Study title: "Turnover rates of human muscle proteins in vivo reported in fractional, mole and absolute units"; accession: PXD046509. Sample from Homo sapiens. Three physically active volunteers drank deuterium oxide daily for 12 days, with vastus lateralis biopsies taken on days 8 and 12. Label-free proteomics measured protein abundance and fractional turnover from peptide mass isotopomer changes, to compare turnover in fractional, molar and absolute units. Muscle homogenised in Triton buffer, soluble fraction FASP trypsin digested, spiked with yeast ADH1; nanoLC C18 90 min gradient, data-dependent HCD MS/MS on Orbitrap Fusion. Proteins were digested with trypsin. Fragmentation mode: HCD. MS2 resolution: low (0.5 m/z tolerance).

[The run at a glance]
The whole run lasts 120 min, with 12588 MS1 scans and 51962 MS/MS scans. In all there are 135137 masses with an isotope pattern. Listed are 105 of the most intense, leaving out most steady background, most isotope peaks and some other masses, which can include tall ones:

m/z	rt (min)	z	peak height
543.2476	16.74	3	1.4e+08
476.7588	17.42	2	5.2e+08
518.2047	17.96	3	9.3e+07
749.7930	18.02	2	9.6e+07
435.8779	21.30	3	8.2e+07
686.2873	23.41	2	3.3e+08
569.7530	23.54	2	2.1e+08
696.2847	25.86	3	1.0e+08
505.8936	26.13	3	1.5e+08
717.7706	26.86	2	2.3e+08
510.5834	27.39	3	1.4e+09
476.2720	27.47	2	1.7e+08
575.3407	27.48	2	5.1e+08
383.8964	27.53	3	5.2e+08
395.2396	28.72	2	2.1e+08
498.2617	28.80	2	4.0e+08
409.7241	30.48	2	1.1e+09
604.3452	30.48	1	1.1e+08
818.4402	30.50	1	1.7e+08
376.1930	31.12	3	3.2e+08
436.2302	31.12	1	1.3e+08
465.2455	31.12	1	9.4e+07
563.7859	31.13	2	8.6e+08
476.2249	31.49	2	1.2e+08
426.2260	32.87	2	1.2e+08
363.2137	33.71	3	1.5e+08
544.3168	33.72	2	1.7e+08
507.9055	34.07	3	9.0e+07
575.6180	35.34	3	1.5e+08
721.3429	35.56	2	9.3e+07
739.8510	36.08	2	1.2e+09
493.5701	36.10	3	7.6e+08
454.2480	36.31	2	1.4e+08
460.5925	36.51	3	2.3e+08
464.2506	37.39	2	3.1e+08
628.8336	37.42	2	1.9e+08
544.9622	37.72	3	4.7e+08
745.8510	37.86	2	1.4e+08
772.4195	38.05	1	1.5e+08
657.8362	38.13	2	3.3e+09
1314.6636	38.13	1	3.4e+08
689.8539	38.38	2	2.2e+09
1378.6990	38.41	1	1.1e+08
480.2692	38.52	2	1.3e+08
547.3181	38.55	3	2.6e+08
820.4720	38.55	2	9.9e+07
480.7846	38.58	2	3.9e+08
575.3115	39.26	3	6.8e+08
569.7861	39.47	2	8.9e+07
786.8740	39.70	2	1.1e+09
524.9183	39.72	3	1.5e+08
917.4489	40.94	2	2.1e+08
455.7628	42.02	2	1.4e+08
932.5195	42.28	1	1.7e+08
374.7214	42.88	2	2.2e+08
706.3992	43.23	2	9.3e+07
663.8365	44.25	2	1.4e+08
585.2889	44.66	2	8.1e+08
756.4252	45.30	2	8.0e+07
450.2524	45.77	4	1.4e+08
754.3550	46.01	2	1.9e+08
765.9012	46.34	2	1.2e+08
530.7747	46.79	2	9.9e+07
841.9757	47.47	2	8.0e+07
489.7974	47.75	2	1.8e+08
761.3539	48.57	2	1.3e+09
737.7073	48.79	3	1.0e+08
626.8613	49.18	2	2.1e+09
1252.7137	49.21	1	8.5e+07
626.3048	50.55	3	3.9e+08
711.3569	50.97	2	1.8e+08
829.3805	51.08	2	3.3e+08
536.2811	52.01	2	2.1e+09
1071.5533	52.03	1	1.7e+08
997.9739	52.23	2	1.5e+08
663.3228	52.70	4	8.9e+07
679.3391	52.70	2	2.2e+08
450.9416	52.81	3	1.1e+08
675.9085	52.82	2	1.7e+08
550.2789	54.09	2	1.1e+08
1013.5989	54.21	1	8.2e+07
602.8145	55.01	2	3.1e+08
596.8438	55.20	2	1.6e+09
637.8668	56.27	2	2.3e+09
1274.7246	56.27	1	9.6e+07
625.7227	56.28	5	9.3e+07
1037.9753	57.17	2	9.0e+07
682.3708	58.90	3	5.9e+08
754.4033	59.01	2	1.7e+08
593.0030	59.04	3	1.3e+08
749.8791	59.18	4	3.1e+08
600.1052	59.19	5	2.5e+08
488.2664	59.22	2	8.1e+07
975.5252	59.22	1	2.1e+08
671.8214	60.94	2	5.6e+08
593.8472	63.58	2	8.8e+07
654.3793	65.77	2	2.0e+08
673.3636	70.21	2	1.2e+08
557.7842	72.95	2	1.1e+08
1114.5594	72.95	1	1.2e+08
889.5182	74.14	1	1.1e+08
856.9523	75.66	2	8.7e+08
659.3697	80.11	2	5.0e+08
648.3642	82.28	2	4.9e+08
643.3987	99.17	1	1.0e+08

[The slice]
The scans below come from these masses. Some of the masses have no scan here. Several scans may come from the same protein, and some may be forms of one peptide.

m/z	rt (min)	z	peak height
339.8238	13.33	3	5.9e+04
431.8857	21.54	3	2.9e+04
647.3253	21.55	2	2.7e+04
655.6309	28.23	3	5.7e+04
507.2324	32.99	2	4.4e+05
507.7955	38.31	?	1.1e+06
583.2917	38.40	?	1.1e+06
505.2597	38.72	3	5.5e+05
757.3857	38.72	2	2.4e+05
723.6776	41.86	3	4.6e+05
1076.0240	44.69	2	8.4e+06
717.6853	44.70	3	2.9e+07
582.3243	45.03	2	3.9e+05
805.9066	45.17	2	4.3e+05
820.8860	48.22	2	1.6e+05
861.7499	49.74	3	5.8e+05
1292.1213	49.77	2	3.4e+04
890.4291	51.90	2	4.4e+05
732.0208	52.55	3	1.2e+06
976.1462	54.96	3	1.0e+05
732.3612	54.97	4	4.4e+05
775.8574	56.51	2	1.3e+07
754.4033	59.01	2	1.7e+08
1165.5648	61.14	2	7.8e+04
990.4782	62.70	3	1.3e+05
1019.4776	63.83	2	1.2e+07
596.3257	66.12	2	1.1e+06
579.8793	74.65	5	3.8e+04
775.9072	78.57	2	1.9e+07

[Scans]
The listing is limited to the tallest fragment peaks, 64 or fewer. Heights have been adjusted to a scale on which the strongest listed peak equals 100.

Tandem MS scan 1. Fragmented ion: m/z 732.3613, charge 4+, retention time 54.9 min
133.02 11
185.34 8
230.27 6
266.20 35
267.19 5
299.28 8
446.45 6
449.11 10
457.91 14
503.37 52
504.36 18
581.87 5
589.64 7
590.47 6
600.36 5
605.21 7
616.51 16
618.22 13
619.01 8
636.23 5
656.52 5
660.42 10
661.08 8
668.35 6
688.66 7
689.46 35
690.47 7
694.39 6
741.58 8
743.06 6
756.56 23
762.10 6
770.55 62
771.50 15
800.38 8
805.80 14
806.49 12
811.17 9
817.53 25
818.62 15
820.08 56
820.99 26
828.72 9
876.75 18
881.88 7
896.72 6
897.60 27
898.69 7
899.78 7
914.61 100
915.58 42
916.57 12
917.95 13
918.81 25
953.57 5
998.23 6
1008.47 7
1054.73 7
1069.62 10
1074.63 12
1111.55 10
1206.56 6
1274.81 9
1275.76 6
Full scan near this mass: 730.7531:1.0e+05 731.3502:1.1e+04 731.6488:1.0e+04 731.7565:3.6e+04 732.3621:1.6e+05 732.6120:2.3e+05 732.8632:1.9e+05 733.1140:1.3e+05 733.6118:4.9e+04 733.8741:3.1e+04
Possible identities:
1) AGHPFMWNQHLGYVLTC(+57.02)PSNLGTGLR, 0.99
Peak assignments:
266.20,b3
446.45,y4
457.91,y9²⁺
503.37,y5
504.36,y5 13C
616.51,y6
660.42,b11²⁺
694.39,y13²⁺
770.55,b13²⁺
806.49,y21³⁺
811.17,b14-H2O²⁺
817.53,y8
818.62,y8 13C
820.08,b14²⁺
876.75,b15²⁺
897.60,y9-NH3
898.69,y9-NH3 13C
914.61,y9
915.58,y9 13C
998.23,b17-H2O²⁺
1069.62,b9
1074.63,y10
1206.56,b10

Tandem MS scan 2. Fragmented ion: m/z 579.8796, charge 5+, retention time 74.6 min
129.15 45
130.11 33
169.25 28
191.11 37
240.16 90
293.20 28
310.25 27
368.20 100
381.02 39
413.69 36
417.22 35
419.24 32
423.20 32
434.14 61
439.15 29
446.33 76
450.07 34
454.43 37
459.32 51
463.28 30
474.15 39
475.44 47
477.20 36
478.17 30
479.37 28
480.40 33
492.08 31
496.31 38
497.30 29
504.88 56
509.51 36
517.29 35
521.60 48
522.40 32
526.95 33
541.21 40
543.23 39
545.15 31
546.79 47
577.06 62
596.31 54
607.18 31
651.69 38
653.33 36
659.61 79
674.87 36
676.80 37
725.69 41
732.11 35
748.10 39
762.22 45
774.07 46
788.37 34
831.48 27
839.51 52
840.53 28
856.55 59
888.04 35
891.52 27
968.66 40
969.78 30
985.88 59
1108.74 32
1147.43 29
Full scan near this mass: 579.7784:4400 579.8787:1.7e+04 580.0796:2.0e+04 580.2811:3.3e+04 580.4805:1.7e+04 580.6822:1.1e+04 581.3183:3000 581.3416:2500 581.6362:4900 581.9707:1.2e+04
Possible identities: unassigned

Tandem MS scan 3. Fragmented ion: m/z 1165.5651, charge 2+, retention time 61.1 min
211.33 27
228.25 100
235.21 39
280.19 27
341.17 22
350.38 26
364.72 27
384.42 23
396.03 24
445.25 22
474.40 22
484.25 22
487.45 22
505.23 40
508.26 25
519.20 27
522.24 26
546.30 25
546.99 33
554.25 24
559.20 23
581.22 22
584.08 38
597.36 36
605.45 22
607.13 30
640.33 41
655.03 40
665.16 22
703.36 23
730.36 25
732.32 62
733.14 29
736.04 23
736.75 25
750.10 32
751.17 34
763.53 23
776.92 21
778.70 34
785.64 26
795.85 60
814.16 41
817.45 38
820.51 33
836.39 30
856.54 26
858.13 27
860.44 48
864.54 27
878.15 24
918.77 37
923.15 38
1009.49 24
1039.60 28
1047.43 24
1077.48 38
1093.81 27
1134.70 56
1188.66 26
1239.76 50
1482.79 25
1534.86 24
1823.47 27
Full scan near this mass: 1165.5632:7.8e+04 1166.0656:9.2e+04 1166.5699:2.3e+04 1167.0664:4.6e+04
Possible identities:
1) VQITGDYASGVTVEDFEIVC(+57.02)K, 0.90
Peak assignments:
211.33,b2-NH3
228.25,b2
341.17,b3
519.20,y4
597.36,b6-NH3
820.51,a8
1039.60,y8
1239.76,y10
1482.79,y13

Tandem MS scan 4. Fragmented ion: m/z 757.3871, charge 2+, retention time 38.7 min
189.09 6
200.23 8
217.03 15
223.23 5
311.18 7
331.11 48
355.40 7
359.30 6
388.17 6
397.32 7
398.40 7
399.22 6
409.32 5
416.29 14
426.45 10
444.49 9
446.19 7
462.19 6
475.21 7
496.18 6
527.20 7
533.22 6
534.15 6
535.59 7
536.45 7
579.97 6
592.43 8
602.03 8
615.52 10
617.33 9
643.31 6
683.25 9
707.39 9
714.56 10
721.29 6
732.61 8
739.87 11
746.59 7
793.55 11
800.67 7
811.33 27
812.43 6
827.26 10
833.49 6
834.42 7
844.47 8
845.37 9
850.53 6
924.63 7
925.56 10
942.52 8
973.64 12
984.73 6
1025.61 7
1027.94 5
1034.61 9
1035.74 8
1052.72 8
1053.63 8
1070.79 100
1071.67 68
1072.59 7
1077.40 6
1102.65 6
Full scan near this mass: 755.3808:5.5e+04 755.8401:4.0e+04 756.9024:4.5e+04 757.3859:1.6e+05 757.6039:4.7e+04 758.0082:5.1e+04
Possible identities:
1) TDNLPENLGYHLK, 0.99
Peak assignments:
189.09,a2
217.03,b2
331.11,b3
397.32,y3
416.29,a4
444.49,b4
592.43,y10²⁺
617.33,y5
844.47,y7
973.64,y8
1070.79,y9
1071.67,y9 13C

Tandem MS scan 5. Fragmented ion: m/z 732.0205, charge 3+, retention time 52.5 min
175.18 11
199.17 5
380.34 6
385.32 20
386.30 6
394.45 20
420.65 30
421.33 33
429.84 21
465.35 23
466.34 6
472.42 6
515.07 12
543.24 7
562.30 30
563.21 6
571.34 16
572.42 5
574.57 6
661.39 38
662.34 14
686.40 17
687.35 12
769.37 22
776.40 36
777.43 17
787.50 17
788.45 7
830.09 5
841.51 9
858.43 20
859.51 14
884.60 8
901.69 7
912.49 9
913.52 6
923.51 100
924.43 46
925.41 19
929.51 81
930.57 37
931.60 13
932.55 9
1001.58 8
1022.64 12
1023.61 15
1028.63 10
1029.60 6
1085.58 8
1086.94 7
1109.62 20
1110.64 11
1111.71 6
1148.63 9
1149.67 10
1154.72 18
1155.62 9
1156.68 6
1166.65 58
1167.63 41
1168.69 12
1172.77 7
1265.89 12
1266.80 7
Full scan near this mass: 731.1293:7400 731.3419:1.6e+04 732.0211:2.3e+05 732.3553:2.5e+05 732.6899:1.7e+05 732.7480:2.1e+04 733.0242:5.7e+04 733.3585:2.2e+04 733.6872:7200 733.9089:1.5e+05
Possible identities:
1) (+43.01)-RGTGGVDTAAVGSVFDVSNADR, 0.65
2) none of these, 0.35
Peak assignments:
175.18,y1
394.45,b8²⁺
429.84,b9²⁺
465.35,b10²⁺
472.42,b5
515.07,b11²⁺
543.24,b12²⁺
562.30,y5
563.21,y5 13C
571.34,b6
572.42,b6 13C
661.39,y6
662.34,y6 13C
686.40,b7
769.37,b8-H2O
776.40,y7
777.43,y7 13C
787.50,b8
788.45,b8 13C
841.51,b9-NH3
858.43,b9
859.51,b9 13C
912.49,b10-NH3
913.52,b10-NH3 13C
923.51,y8
924.43,y8 13C
929.51,b10
930.57,b10 13C
1001.58,b21-H2O²⁺
1022.64,y9
1028.63,b11
1029.60,b11 13C
1085.58,b12
1109.62,y10
1110.64,y10 13C
1148.63,y11-H2O
1166.65,y11
1167.63,y11 13C
1172.77,b13

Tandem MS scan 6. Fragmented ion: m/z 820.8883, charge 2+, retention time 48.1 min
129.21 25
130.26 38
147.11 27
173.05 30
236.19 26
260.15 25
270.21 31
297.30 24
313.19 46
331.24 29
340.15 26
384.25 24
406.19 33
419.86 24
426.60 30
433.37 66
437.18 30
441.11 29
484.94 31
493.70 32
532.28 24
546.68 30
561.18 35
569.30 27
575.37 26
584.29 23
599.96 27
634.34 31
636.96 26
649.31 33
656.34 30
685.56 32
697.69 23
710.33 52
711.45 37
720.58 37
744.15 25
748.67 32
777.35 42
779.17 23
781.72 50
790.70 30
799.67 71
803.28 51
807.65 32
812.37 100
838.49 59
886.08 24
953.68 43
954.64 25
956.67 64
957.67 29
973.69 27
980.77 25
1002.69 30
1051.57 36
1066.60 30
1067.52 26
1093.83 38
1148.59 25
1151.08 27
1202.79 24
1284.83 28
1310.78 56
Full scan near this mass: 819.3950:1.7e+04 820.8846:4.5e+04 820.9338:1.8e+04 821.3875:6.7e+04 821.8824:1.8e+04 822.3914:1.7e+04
Possible identities:
1) (+43.01)-GTEDELDKYSEALK, 0.70
2) none of these, 0.30
Peak assignments:
129.21,y1-H2O
147.11,y1
260.15,y2
313.19,b3-H2O or y3-H2O
331.24,b3 or y3
419.86,y7²⁺
575.37,b5
710.33,y6
720.58,y12²⁺
803.28,b7
812.37,parent-H2O²⁺
838.49,y7
953.68,y8
954.64,y8 13C
1066.60,y9
1310.78,y11

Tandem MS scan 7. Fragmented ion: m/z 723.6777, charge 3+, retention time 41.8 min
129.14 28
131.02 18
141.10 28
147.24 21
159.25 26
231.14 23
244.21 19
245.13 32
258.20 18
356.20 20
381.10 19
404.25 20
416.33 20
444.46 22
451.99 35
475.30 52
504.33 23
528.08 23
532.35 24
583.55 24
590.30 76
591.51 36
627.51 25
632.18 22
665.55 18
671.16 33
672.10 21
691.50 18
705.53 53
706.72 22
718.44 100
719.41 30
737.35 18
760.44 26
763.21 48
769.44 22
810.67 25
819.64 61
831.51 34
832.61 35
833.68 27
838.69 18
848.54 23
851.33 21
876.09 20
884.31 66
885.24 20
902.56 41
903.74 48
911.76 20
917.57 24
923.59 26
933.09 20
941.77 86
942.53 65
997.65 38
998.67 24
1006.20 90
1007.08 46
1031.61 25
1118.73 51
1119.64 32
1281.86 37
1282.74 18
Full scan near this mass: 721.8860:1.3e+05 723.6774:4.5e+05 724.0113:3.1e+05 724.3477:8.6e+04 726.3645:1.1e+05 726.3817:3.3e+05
Possible identities:
1) GTEDELDKYSEALKDAQEK, 0.99
Peak assignments:
129.14,y1-H2O
141.10,b2-H2O
147.24,y1
159.25,b2
258.20,y2-H2O
404.25,y3
416.33,y7²⁺
451.99,y8²⁺
475.30,y4
532.35,b5
590.30,y5
671.16,y17³⁺
705.53,y12²⁺
718.44,y6
719.41,y6 13C
760.44,b7
763.21,y13²⁺
810.67,y14-H2O²⁺
819.64,y14²⁺
831.51,y7
884.31,y15²⁺
902.56,y8
941.77,y16²⁺
1006.20,y17²⁺
1031.61,y9
1118.73,y10
1119.64,y10 13C

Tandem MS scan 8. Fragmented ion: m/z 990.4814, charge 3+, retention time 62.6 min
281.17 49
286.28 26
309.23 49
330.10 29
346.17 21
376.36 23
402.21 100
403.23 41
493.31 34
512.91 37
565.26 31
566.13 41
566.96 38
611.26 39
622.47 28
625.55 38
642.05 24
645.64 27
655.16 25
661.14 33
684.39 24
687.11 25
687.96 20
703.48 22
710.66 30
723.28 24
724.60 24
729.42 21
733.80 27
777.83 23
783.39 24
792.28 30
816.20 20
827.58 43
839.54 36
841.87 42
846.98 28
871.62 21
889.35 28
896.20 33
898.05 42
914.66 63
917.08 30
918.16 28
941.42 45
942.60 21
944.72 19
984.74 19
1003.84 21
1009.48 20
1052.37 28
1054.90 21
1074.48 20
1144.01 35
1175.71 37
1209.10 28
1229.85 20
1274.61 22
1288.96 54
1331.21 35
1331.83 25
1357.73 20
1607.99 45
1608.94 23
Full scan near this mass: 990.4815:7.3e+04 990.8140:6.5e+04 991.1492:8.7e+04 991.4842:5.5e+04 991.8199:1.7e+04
Possible identities:
1) (+43.01)-AGHPFMWNQHLGYVLTC(+57.02)PSNLGTGLR, 0.35
2) none of these, 0.65
Peak assignments:
281.17,a3
309.23,b3
625.55,b10²⁺
684.39,b6
710.66,b12²⁺
792.28,b13²⁺
841.87,b14²⁺
898.05,b15²⁺
914.66,y9
1144.01,y20²⁺
1175.71,y11
1209.10,y21²⁺
1288.96,y12
1331.21,y23²⁺
1607.99,y15
1608.94,y15 13C

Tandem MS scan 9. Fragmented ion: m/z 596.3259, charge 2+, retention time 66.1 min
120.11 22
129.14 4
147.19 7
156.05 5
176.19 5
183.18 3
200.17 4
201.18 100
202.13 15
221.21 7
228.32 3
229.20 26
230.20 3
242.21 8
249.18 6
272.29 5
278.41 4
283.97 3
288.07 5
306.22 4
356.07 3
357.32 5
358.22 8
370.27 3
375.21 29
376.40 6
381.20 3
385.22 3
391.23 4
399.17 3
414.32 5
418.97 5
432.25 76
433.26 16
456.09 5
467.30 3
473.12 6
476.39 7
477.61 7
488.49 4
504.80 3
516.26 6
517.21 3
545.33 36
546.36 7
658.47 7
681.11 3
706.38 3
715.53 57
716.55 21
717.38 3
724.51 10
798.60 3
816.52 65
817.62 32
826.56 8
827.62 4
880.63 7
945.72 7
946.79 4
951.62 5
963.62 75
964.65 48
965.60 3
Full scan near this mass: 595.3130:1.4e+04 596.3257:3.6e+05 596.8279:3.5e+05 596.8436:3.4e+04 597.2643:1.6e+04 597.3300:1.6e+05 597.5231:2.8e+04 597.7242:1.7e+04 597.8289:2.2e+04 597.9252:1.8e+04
Possible identities:
1) DIFTGLIGPMK, 0.99
Peak assignments:
120.11,imm F
129.14,y1-H2O
147.19,y1
201.18,a2
229.20,b2
357.32,y3-H2O
358.22,b3-H2O or y3-NH3
375.21,y3
414.32,y4-H2O
432.25,y4
433.26,y4 13C
516.26,b5-H2O
545.33,y5
546.36,y5 13C
658.47,y6
715.53,y7
716.55,y7 13C
798.60,y8-H2O
816.52,y8
817.62,y8 13C
963.62,y9
964.65,y9 13C

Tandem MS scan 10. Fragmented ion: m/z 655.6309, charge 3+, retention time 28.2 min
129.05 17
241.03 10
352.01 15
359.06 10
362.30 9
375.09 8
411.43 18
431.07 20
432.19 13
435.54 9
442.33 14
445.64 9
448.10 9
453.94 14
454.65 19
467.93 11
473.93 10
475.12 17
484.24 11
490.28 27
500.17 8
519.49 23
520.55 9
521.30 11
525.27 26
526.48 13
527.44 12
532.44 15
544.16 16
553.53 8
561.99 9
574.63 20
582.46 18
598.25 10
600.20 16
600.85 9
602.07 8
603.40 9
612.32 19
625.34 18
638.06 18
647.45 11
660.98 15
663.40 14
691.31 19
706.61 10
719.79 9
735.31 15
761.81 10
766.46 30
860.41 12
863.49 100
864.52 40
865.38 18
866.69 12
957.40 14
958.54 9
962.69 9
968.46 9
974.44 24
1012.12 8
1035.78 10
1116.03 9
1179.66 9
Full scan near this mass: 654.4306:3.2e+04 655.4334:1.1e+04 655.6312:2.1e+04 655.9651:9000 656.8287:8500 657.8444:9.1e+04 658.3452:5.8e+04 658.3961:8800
Possible identities:
1) (+43.01)-REDC(+57.02)SPADKPYIDEAR, 0.70
2) none of these, 0.30
Peak assignments:
490.28,y4
603.40,y5
638.06,y11²⁺
691.31,b5
766.46,y6
860.41,b14²⁺
863.49,y7
864.52,y7 13C
974.44,b8

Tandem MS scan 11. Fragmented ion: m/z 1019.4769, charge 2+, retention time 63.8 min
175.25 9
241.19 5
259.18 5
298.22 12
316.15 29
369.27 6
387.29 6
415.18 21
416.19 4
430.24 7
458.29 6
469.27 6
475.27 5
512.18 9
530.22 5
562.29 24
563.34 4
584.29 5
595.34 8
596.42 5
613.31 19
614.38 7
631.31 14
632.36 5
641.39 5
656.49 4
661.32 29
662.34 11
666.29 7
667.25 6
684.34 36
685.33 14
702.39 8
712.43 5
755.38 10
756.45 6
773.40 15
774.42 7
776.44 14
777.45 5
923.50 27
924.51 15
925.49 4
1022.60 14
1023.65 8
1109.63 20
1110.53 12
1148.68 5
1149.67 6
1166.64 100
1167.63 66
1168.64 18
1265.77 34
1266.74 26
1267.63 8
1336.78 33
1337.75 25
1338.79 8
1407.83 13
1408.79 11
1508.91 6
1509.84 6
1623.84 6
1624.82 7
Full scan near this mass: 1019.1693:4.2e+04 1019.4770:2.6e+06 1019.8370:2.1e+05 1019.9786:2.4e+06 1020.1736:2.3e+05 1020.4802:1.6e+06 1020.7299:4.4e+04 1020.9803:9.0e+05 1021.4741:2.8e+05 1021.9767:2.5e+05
Possible identities:
1) (+43.01)-GTGGVDTAAVGSVFDVSNADR, 0.75
2) none of these, 0.25
Peak assignments:
175.25,y1
241.19,b3-H2O
259.18,b3
298.22,b4-H2O
316.15,b4
387.29,a5
415.18,b5
416.19,b5 13C
458.29,y4-NH3
475.27,y4
512.18,b6-H2O
530.22,b6
562.29,y5
563.34,y5 13C
613.31,b7-H2O
614.38,b7-H2O 13C
631.31,b7
632.36,b7 13C
661.32,y6
662.34,y6 13C
684.34,b8-H2O
685.33,b8-H2O 13C
702.39,b8
755.38,b9-H2O
756.45,b9-H2O 13C
773.40,b9
774.42,b9 13C
776.44,y7
777.45,y7 13C
923.50,y8
924.51,y8 13C
1022.60,y9
1023.65,y9 13C
1109.63,y10
1110.53,y10 13C
1148.68,y11-H2O
1149.67,y11-NH3
1166.64,y11
1167.63,y11 13C
1265.77,y12
1266.74,y12 13C
1336.78,y13
1337.75,y13 13C
1407.83,y14
1408.79,y14 13C
1508.91,y15
1509.84,y15 13C
1623.84,y16
1624.82,y16 13C

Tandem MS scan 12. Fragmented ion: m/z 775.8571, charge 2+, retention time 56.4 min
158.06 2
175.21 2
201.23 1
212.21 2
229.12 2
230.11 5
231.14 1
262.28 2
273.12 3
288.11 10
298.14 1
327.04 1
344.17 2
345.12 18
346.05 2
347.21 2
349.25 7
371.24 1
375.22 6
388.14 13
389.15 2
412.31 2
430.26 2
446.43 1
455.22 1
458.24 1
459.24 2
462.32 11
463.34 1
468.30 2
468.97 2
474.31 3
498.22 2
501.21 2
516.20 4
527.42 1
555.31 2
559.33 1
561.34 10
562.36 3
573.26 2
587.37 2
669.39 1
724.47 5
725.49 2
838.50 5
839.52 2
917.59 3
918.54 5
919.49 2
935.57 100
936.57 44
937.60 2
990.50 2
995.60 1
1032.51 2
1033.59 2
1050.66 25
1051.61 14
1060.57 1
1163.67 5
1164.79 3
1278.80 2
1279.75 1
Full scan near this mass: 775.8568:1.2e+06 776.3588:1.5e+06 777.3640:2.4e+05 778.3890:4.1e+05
Possible identities:
1) (+43.01)-GGDDLDPNYVLSSR, 0.85
2) none of these, 0.15
Peak assignments:
175.21,y1
262.28,y2
273.12,b3
349.25,y3
388.14,b4
389.15,b4 13C
462.32,y4
463.34,y4 13C
561.34,y5
562.36,y5 13C
724.47,y6
725.49,y6 13C
838.50,y7
839.52,y7 13C
917.59,y8-H2O
918.54,y8-NH3
919.49,y8-NH3 13C
935.57,y8
936.57,y8 13C
1050.66,y9
1051.61,y9 13C
1163.67,y10
1164.79,y10 13C
1278.80,y11
1279.75,y11 13C

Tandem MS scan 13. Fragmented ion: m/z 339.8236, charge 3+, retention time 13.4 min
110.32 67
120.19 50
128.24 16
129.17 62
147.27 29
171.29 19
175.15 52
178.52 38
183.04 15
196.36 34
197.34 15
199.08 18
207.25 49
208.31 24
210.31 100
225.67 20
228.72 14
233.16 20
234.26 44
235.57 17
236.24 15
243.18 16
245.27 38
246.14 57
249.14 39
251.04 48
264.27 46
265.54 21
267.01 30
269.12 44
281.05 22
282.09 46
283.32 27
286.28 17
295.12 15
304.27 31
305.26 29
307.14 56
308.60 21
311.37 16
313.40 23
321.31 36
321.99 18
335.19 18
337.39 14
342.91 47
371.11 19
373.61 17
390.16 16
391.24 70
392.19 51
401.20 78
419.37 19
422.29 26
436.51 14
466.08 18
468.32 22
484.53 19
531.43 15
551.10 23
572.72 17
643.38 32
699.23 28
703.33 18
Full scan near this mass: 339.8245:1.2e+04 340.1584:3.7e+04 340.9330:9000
Possible identities:
1) HSGHMFSSK, 0.95
Peak assignments:
110.32,imm H
120.19,imm F
129.17,y1-H2O
147.27,y1
210.31,b4²⁺
234.26,y2
282.09,b3
321.31,y3
419.37,b4
436.51,b8²⁺
468.32,y4

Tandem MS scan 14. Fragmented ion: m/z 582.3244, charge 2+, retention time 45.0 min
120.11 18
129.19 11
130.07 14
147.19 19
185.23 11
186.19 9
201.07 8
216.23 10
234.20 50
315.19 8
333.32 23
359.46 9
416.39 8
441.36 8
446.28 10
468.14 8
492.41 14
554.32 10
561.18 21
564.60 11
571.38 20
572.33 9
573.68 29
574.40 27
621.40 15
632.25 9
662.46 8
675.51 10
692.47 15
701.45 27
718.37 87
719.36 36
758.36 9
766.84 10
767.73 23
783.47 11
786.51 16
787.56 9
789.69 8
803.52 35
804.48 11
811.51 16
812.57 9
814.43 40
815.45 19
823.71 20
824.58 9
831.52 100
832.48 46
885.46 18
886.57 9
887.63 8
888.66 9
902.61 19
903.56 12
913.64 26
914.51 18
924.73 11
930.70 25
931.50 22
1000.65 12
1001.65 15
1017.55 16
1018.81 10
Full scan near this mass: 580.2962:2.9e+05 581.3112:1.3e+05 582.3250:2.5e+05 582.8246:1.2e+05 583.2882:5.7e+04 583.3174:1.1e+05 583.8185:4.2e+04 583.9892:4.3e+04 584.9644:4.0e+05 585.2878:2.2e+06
Possible identities:
1) (+43.01)-REELFIVSK, 0.60
2) none of these, 0.40
Peak assignments:
120.11,imm F
129.19,y1-H2O
147.19,y1
216.23,y2-H2O
234.20,y2
333.32,y3
416.39,b6²⁺
446.28,y4
554.32,b4-NH3
571.38,b4
572.33,b4 13C
573.68,parent-H2O²⁺
701.45,b5-NH3
718.37,b5
719.36,b5 13C
803.52,a6
831.52,b6
832.48,b6 13C
902.61,a7
913.64,b7-NH3
914.51,b7-NH3 13C
930.70,b7
1000.65,b8-NH3
1017.55,b8

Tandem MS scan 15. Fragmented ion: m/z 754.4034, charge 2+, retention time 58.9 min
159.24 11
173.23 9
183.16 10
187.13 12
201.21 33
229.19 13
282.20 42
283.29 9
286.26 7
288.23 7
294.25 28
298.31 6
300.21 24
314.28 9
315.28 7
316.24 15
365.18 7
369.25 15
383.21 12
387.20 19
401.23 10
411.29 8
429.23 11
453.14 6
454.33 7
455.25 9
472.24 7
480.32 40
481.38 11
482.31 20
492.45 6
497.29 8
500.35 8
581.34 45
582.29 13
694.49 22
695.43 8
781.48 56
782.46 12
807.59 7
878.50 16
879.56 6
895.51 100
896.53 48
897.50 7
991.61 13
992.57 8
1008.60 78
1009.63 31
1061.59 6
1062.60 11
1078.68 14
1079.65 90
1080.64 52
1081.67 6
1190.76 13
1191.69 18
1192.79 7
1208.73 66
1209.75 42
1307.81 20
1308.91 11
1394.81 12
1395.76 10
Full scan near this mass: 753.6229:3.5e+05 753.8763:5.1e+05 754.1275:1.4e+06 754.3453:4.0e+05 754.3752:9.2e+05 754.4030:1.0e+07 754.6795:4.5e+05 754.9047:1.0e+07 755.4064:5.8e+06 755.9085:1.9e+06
Possible identities:
1) LSVEALNSLTGEFK, 0.99
Peak assignments:
173.23,a2
183.16,b2-H2O
201.21,b2
282.20,b3-H2O
294.25,y2
300.21,b3
401.23,a4
411.29,b4-H2O
429.23,b4
472.24,a5
480.32,y4
481.38,y4 13C
482.31,b5-H2O
500.35,b5
581.34,y5
582.29,y5 13C
694.49,y6
695.43,y6 13C
781.48,y7
782.46,y7 13C
878.50,y8-NH3
879.56,y8-NH3 13C
895.51,y8
896.53,y8 13C
991.61,y9-NH3
992.57,y9-NH3 13C
1008.60,y9
1009.63,y9 13C
1061.59,y10-H2O
1062.60,y10-NH3
1079.65,y10
1080.64,y10 13C
1190.76,y11-H2O
1191.69,y11-NH3
1192.79,y11-NH3 13C
1208.73,y11
1209.75,y11 13C
1307.81,y12
1308.91,y12 13C
1394.81,y13
1395.76,y13 13C

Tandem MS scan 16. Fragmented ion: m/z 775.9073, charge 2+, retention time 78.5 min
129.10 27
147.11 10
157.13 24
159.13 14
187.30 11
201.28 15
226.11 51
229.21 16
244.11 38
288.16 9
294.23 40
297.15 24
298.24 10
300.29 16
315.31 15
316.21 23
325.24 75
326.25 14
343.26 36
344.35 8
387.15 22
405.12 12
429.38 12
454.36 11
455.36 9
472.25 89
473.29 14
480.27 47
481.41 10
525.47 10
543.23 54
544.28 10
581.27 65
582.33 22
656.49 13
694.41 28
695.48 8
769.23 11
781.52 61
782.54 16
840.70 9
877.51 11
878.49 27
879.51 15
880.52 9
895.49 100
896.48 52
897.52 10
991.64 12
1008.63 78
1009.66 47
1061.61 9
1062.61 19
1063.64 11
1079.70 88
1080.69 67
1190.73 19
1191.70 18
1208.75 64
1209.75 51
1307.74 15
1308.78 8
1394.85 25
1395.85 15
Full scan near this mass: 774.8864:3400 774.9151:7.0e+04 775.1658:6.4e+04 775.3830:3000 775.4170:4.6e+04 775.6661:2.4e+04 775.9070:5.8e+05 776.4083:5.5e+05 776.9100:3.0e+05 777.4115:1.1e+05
Compared with scan 15, the neutral mass is about 43.01 Da heavier. Shared peaks include that scan's y6, y7, y8, y9, y10, y11, y12 and y13. Moved by the same mass: that scan's b2 to 244.11, b3 to 343.26, b4 to 472.25, b5 to 543.23.
Possible identities:
1) (+43.01)-LSVEALNSLTGEFK, 0.90
Peak assignments:
129.10,a1 or y1-H2O
147.11,y1
157.13,b1
226.11,b2-H2O
244.11,b2
294.23,y2
315.31,a3
325.24,b3-H2O
343.26,b3
454.36,b4-H2O
472.25,b4
473.29,b4 13C
480.27,y4
481.41,y4 13C
525.47,b5-H2O
543.23,b5
544.28,b5 13C
581.27,y5
582.33,y5 13C
656.49,b6
694.41,y6
695.48,y6 13C
781.52,y7
782.54,y7 13C
877.51,y8-H2O
878.49,y8-NH3
879.51,y8-NH3 13C
895.49,y8
896.48,y8 13C
991.64,y9-NH3
1008.63,y9
1009.66,y9 13C
1061.61,y10-H2O
1062.61,y10-NH3
1063.64,y10-NH3 13C
1079.70,y10
1080.69,y10 13C
1190.73,y11-H2O
1191.70,y11-H2O 13C
1208.75,y11
1209.75,y11 13C
1307.74,y12
1308.78,y12 13C
1394.85,y13
1395.85,y13 13C

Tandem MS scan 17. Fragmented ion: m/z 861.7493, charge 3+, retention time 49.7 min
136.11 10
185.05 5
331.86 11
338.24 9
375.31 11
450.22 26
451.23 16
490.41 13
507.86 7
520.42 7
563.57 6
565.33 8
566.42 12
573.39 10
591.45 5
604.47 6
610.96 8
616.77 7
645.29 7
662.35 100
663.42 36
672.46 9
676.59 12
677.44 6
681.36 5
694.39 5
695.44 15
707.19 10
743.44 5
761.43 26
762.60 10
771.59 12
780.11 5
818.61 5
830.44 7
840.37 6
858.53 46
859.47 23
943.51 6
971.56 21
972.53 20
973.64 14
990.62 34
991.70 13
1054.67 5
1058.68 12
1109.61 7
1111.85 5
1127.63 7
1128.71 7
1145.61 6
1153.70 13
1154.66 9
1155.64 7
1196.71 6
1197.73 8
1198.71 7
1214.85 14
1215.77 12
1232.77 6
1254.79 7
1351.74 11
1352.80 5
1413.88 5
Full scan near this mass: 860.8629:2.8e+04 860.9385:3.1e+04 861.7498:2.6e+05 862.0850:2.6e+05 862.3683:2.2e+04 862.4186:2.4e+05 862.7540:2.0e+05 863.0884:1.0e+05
Possible identities:
1) LSHIDEYISSSPTYQTVPDFQR, 0.99
Peak assignments:
136.11,imm Y
331.86,y5²⁺
338.24,b3
450.22,y3
565.33,y4
566.42,b5
573.39,b10²⁺
616.77,b11²⁺
645.29,y5-NH3
662.35,y5
663.42,y5 13C
676.59,y11²⁺
695.44,b6
707.19,b13-H2O²⁺
743.44,y6-H2O
761.43,y6
762.60,y6 13C
830.44,a7
840.37,b7-H2O
858.53,b7
859.47,b7 13C
971.56,b8
990.62,y8
991.70,y8 13C
1127.63,b10-H2O
1145.61,b10
1153.70,y9
1154.66,y9 13C
1232.77,b11
1254.79,y10
1351.74,y11
1352.80,y11 13C

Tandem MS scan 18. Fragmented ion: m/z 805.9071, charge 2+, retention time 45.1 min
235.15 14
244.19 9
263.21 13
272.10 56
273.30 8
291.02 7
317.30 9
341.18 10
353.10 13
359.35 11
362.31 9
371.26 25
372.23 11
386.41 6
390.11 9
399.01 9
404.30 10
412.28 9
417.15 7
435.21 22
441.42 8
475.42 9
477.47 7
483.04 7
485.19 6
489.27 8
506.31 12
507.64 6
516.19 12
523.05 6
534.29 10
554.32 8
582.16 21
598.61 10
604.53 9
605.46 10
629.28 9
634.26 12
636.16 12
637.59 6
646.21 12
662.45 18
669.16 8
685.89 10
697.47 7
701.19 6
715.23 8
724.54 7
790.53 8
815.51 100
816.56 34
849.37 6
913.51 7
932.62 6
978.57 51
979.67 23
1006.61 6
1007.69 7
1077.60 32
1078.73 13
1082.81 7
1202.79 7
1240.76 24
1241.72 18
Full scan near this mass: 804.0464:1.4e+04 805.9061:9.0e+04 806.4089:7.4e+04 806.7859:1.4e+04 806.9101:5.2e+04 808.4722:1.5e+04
Possible identities:
1) DGVVYVYPNEAAVSK, 0.99
Peak assignments:
244.19,a3
272.10,b3
371.26,b4
386.41,y4-H2O
404.30,y4
475.42,y5
506.31,a5
534.29,b5
604.53,y6
605.46,a6
815.51,y8
816.56,y8 13C
978.57,y9
979.67,y9 13C
1007.69,b9
1077.60,y10
1078.73,y10 13C
1240.76,y11
1241.72,y11 13C

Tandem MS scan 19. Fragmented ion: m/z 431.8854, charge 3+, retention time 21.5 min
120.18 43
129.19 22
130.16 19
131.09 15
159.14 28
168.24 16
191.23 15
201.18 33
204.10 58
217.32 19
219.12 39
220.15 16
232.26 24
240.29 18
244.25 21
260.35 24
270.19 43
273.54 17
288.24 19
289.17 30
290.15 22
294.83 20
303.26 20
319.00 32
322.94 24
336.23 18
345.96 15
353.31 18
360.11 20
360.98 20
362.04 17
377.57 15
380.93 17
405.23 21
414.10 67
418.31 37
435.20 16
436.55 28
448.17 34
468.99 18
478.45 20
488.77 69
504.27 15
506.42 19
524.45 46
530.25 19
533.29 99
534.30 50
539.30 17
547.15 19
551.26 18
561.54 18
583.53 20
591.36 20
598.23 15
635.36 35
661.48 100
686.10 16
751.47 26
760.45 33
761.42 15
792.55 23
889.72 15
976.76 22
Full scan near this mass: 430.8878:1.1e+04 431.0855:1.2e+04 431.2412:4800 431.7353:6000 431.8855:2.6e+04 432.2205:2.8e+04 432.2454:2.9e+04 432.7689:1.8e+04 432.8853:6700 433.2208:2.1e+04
Possible identities:
1) VFASEVKDEGGR, 0.99
Peak assignments:
120.18,imm F
219.12,a2
232.26,y2
289.17,y3
380.93,y7²⁺
405.23,b4
418.31,y4
488.77,y9²⁺
524.45,y10²⁺
533.29,y5
598.23,y11²⁺
661.48,y6
760.45,y7

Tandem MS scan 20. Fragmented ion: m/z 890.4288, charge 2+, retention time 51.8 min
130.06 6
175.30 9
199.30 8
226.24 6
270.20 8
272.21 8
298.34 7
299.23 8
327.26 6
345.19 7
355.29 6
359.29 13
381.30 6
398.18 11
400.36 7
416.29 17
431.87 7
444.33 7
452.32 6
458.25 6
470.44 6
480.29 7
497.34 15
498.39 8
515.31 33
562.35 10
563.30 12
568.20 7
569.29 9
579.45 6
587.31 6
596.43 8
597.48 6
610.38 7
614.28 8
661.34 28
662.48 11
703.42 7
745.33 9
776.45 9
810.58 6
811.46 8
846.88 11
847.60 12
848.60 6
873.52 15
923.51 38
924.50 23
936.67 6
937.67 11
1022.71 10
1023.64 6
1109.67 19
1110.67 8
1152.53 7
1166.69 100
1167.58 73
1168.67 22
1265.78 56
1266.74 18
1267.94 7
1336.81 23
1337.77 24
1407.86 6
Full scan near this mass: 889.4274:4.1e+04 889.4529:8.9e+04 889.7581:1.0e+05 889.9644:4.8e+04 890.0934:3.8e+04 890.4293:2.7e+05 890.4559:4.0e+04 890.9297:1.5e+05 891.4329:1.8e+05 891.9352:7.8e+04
Possible identities:
1) GVDTAAVGSVFDVSNADR, 0.99
Peak assignments:
175.30,y1
272.21,b3
355.29,b4-H2O
416.29,a5
444.33,b5
458.25,y4-NH3
497.34,b6-H2O
515.31,b6
562.35,y5
596.43,b7-H2O
661.34,y6
662.48,y6 13C
776.45,y7
923.51,y8
924.50,y8 13C
1022.71,y9
1023.64,y9 13C
1109.67,y10
1110.67,y10 13C
1166.69,y11
1167.58,y11 13C
1265.78,y12
1266.74,y12 13C
1336.81,y13
1337.77,y13 13C
1407.86,y14

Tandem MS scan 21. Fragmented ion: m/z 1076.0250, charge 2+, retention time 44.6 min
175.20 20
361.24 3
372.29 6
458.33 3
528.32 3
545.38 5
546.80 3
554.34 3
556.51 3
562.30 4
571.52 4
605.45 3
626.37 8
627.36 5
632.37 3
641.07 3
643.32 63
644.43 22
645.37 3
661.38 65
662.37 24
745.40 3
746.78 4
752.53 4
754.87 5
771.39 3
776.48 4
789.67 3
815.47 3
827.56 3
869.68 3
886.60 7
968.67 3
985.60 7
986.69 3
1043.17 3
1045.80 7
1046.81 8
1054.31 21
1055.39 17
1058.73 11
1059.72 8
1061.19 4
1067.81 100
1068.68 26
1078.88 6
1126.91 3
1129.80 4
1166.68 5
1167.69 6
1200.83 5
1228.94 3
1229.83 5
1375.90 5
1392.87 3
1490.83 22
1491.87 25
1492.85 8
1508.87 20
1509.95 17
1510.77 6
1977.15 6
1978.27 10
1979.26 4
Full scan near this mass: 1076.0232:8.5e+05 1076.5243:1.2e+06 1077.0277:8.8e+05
Against scan 20, the neutral mass is about 371.19 Da heavier. Recurring here: scan 20's y1, y5, y6, y7 and y11. Moved by the same mass: scan 20's b3 to 643.32 (b7 here), b5 to 815.47 (b9 here), b6 to 886.60 (b10 here).
Possible identities:
1) RGTGGVDTAAVGSVFDVSNADR, 0.99
Peak assignments:
175.20,y1
361.24,y3
372.29,b4
458.33,y4-NH3
528.32,b6
545.38,y5-NH3
562.30,y5
626.37,b7-NH3
643.32,b7
661.38,y6
662.37,y6 13C
754.87,y15²⁺
776.48,y7
815.47,b9
886.60,b10
968.67,b11-NH3
985.60,b11
986.69,b11 13C
1166.68,y11
1375.90,b15
1490.83,b16
1491.87,y15-NH3
1492.85,y15-NH3 13C
1508.87,y15
1509.95,y15 13C

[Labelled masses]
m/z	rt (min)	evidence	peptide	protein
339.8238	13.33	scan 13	HSGHMFSSK	AMPD1
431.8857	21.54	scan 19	VFASEVKDEGGR	AMPD1
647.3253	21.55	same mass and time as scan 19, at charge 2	VFASEVKDEGGR	AMPD1
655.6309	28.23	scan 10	(+43.01)-REDC(+57.02)SPADKPYIDEAR (uncertain)	CMBL, if the peptide is right
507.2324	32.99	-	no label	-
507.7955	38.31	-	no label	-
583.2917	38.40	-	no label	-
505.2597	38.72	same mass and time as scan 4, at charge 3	TDNLPENLGYHLK	AMPD1
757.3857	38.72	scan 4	TDNLPENLGYHLK	AMPD1
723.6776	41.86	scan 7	GTEDELDKYSEALKDAQEK	TPM1 (or a close relative)
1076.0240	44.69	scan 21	RGTGGVDTAAVGSVFDVSNADR	CKM
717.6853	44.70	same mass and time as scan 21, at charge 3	RGTGGVDTAAVGSVFDVSNADR	CKM
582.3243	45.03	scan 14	(+43.01)-REELFIVSK (uncertain)	AKR1B1, if the peptide is right
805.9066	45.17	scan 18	DGVVYVYPNEAAVSK	AMPD1
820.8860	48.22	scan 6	(+43.01)-GTEDELDKYSEALK (uncertain)	TPM1 (or a close relative), if the peptide is right
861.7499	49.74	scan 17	LSHIDEYISSSPTYQTVPDFQR	AMPD1
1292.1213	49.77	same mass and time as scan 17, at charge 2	LSHIDEYISSSPTYQTVPDFQR	AMPD1
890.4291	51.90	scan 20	GVDTAAVGSVFDVSNADR	CKM
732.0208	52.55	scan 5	(+43.01)-RGTGGVDTAAVGSVFDVSNADR (uncertain)	CKM, if the peptide is right
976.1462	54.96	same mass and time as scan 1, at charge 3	AGHPFMWNQHLGYVLTC(+57.02)PSNLGTGLR	CKM
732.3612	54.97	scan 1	AGHPFMWNQHLGYVLTC(+57.02)PSNLGTGLR	CKM
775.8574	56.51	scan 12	(+43.01)-GGDDLDPNYVLSSR	CKM (or a close relative)
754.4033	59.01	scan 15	LSVEALNSLTGEFK	CKM
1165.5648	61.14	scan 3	VQITGDYASGVTVEDFEIVC(+57.02)K	AMPD1
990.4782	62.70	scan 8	(+43.01)-AGHPFMWNQHLGYVLTC(+57.02)PSNLGTGLR (only a guess)	CKM, if the peptide is right
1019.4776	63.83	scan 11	(+43.01)-GTGGVDTAAVGSVFDVSNADR (uncertain)	CKM, if the peptide is right
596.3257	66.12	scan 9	DIFTGLIGPMK	CP
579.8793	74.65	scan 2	no label	-
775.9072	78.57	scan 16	(+43.01)-LSVEALNSLTGEFK	CKM

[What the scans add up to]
- Scans 1, 12, 15, 16, 20 and 21: 5 peptides of Creatine kinase M-type (CKM, P06732). These scans cover residues 117-130, 157-170, 267-292 and 320-341 of its 381 residues. 1 of the peptides could also come from a close relative. Scans 5, 8 and 11 may belong here too.
- Scans 3, 4, 13, 17, 18 and 19: 6 peptides of AMP deaminase 1 (AMPD1, P23109). These scans cover residues 24-35, 96-138, 197-209, 212-226 and 518-526 of its 747 residues.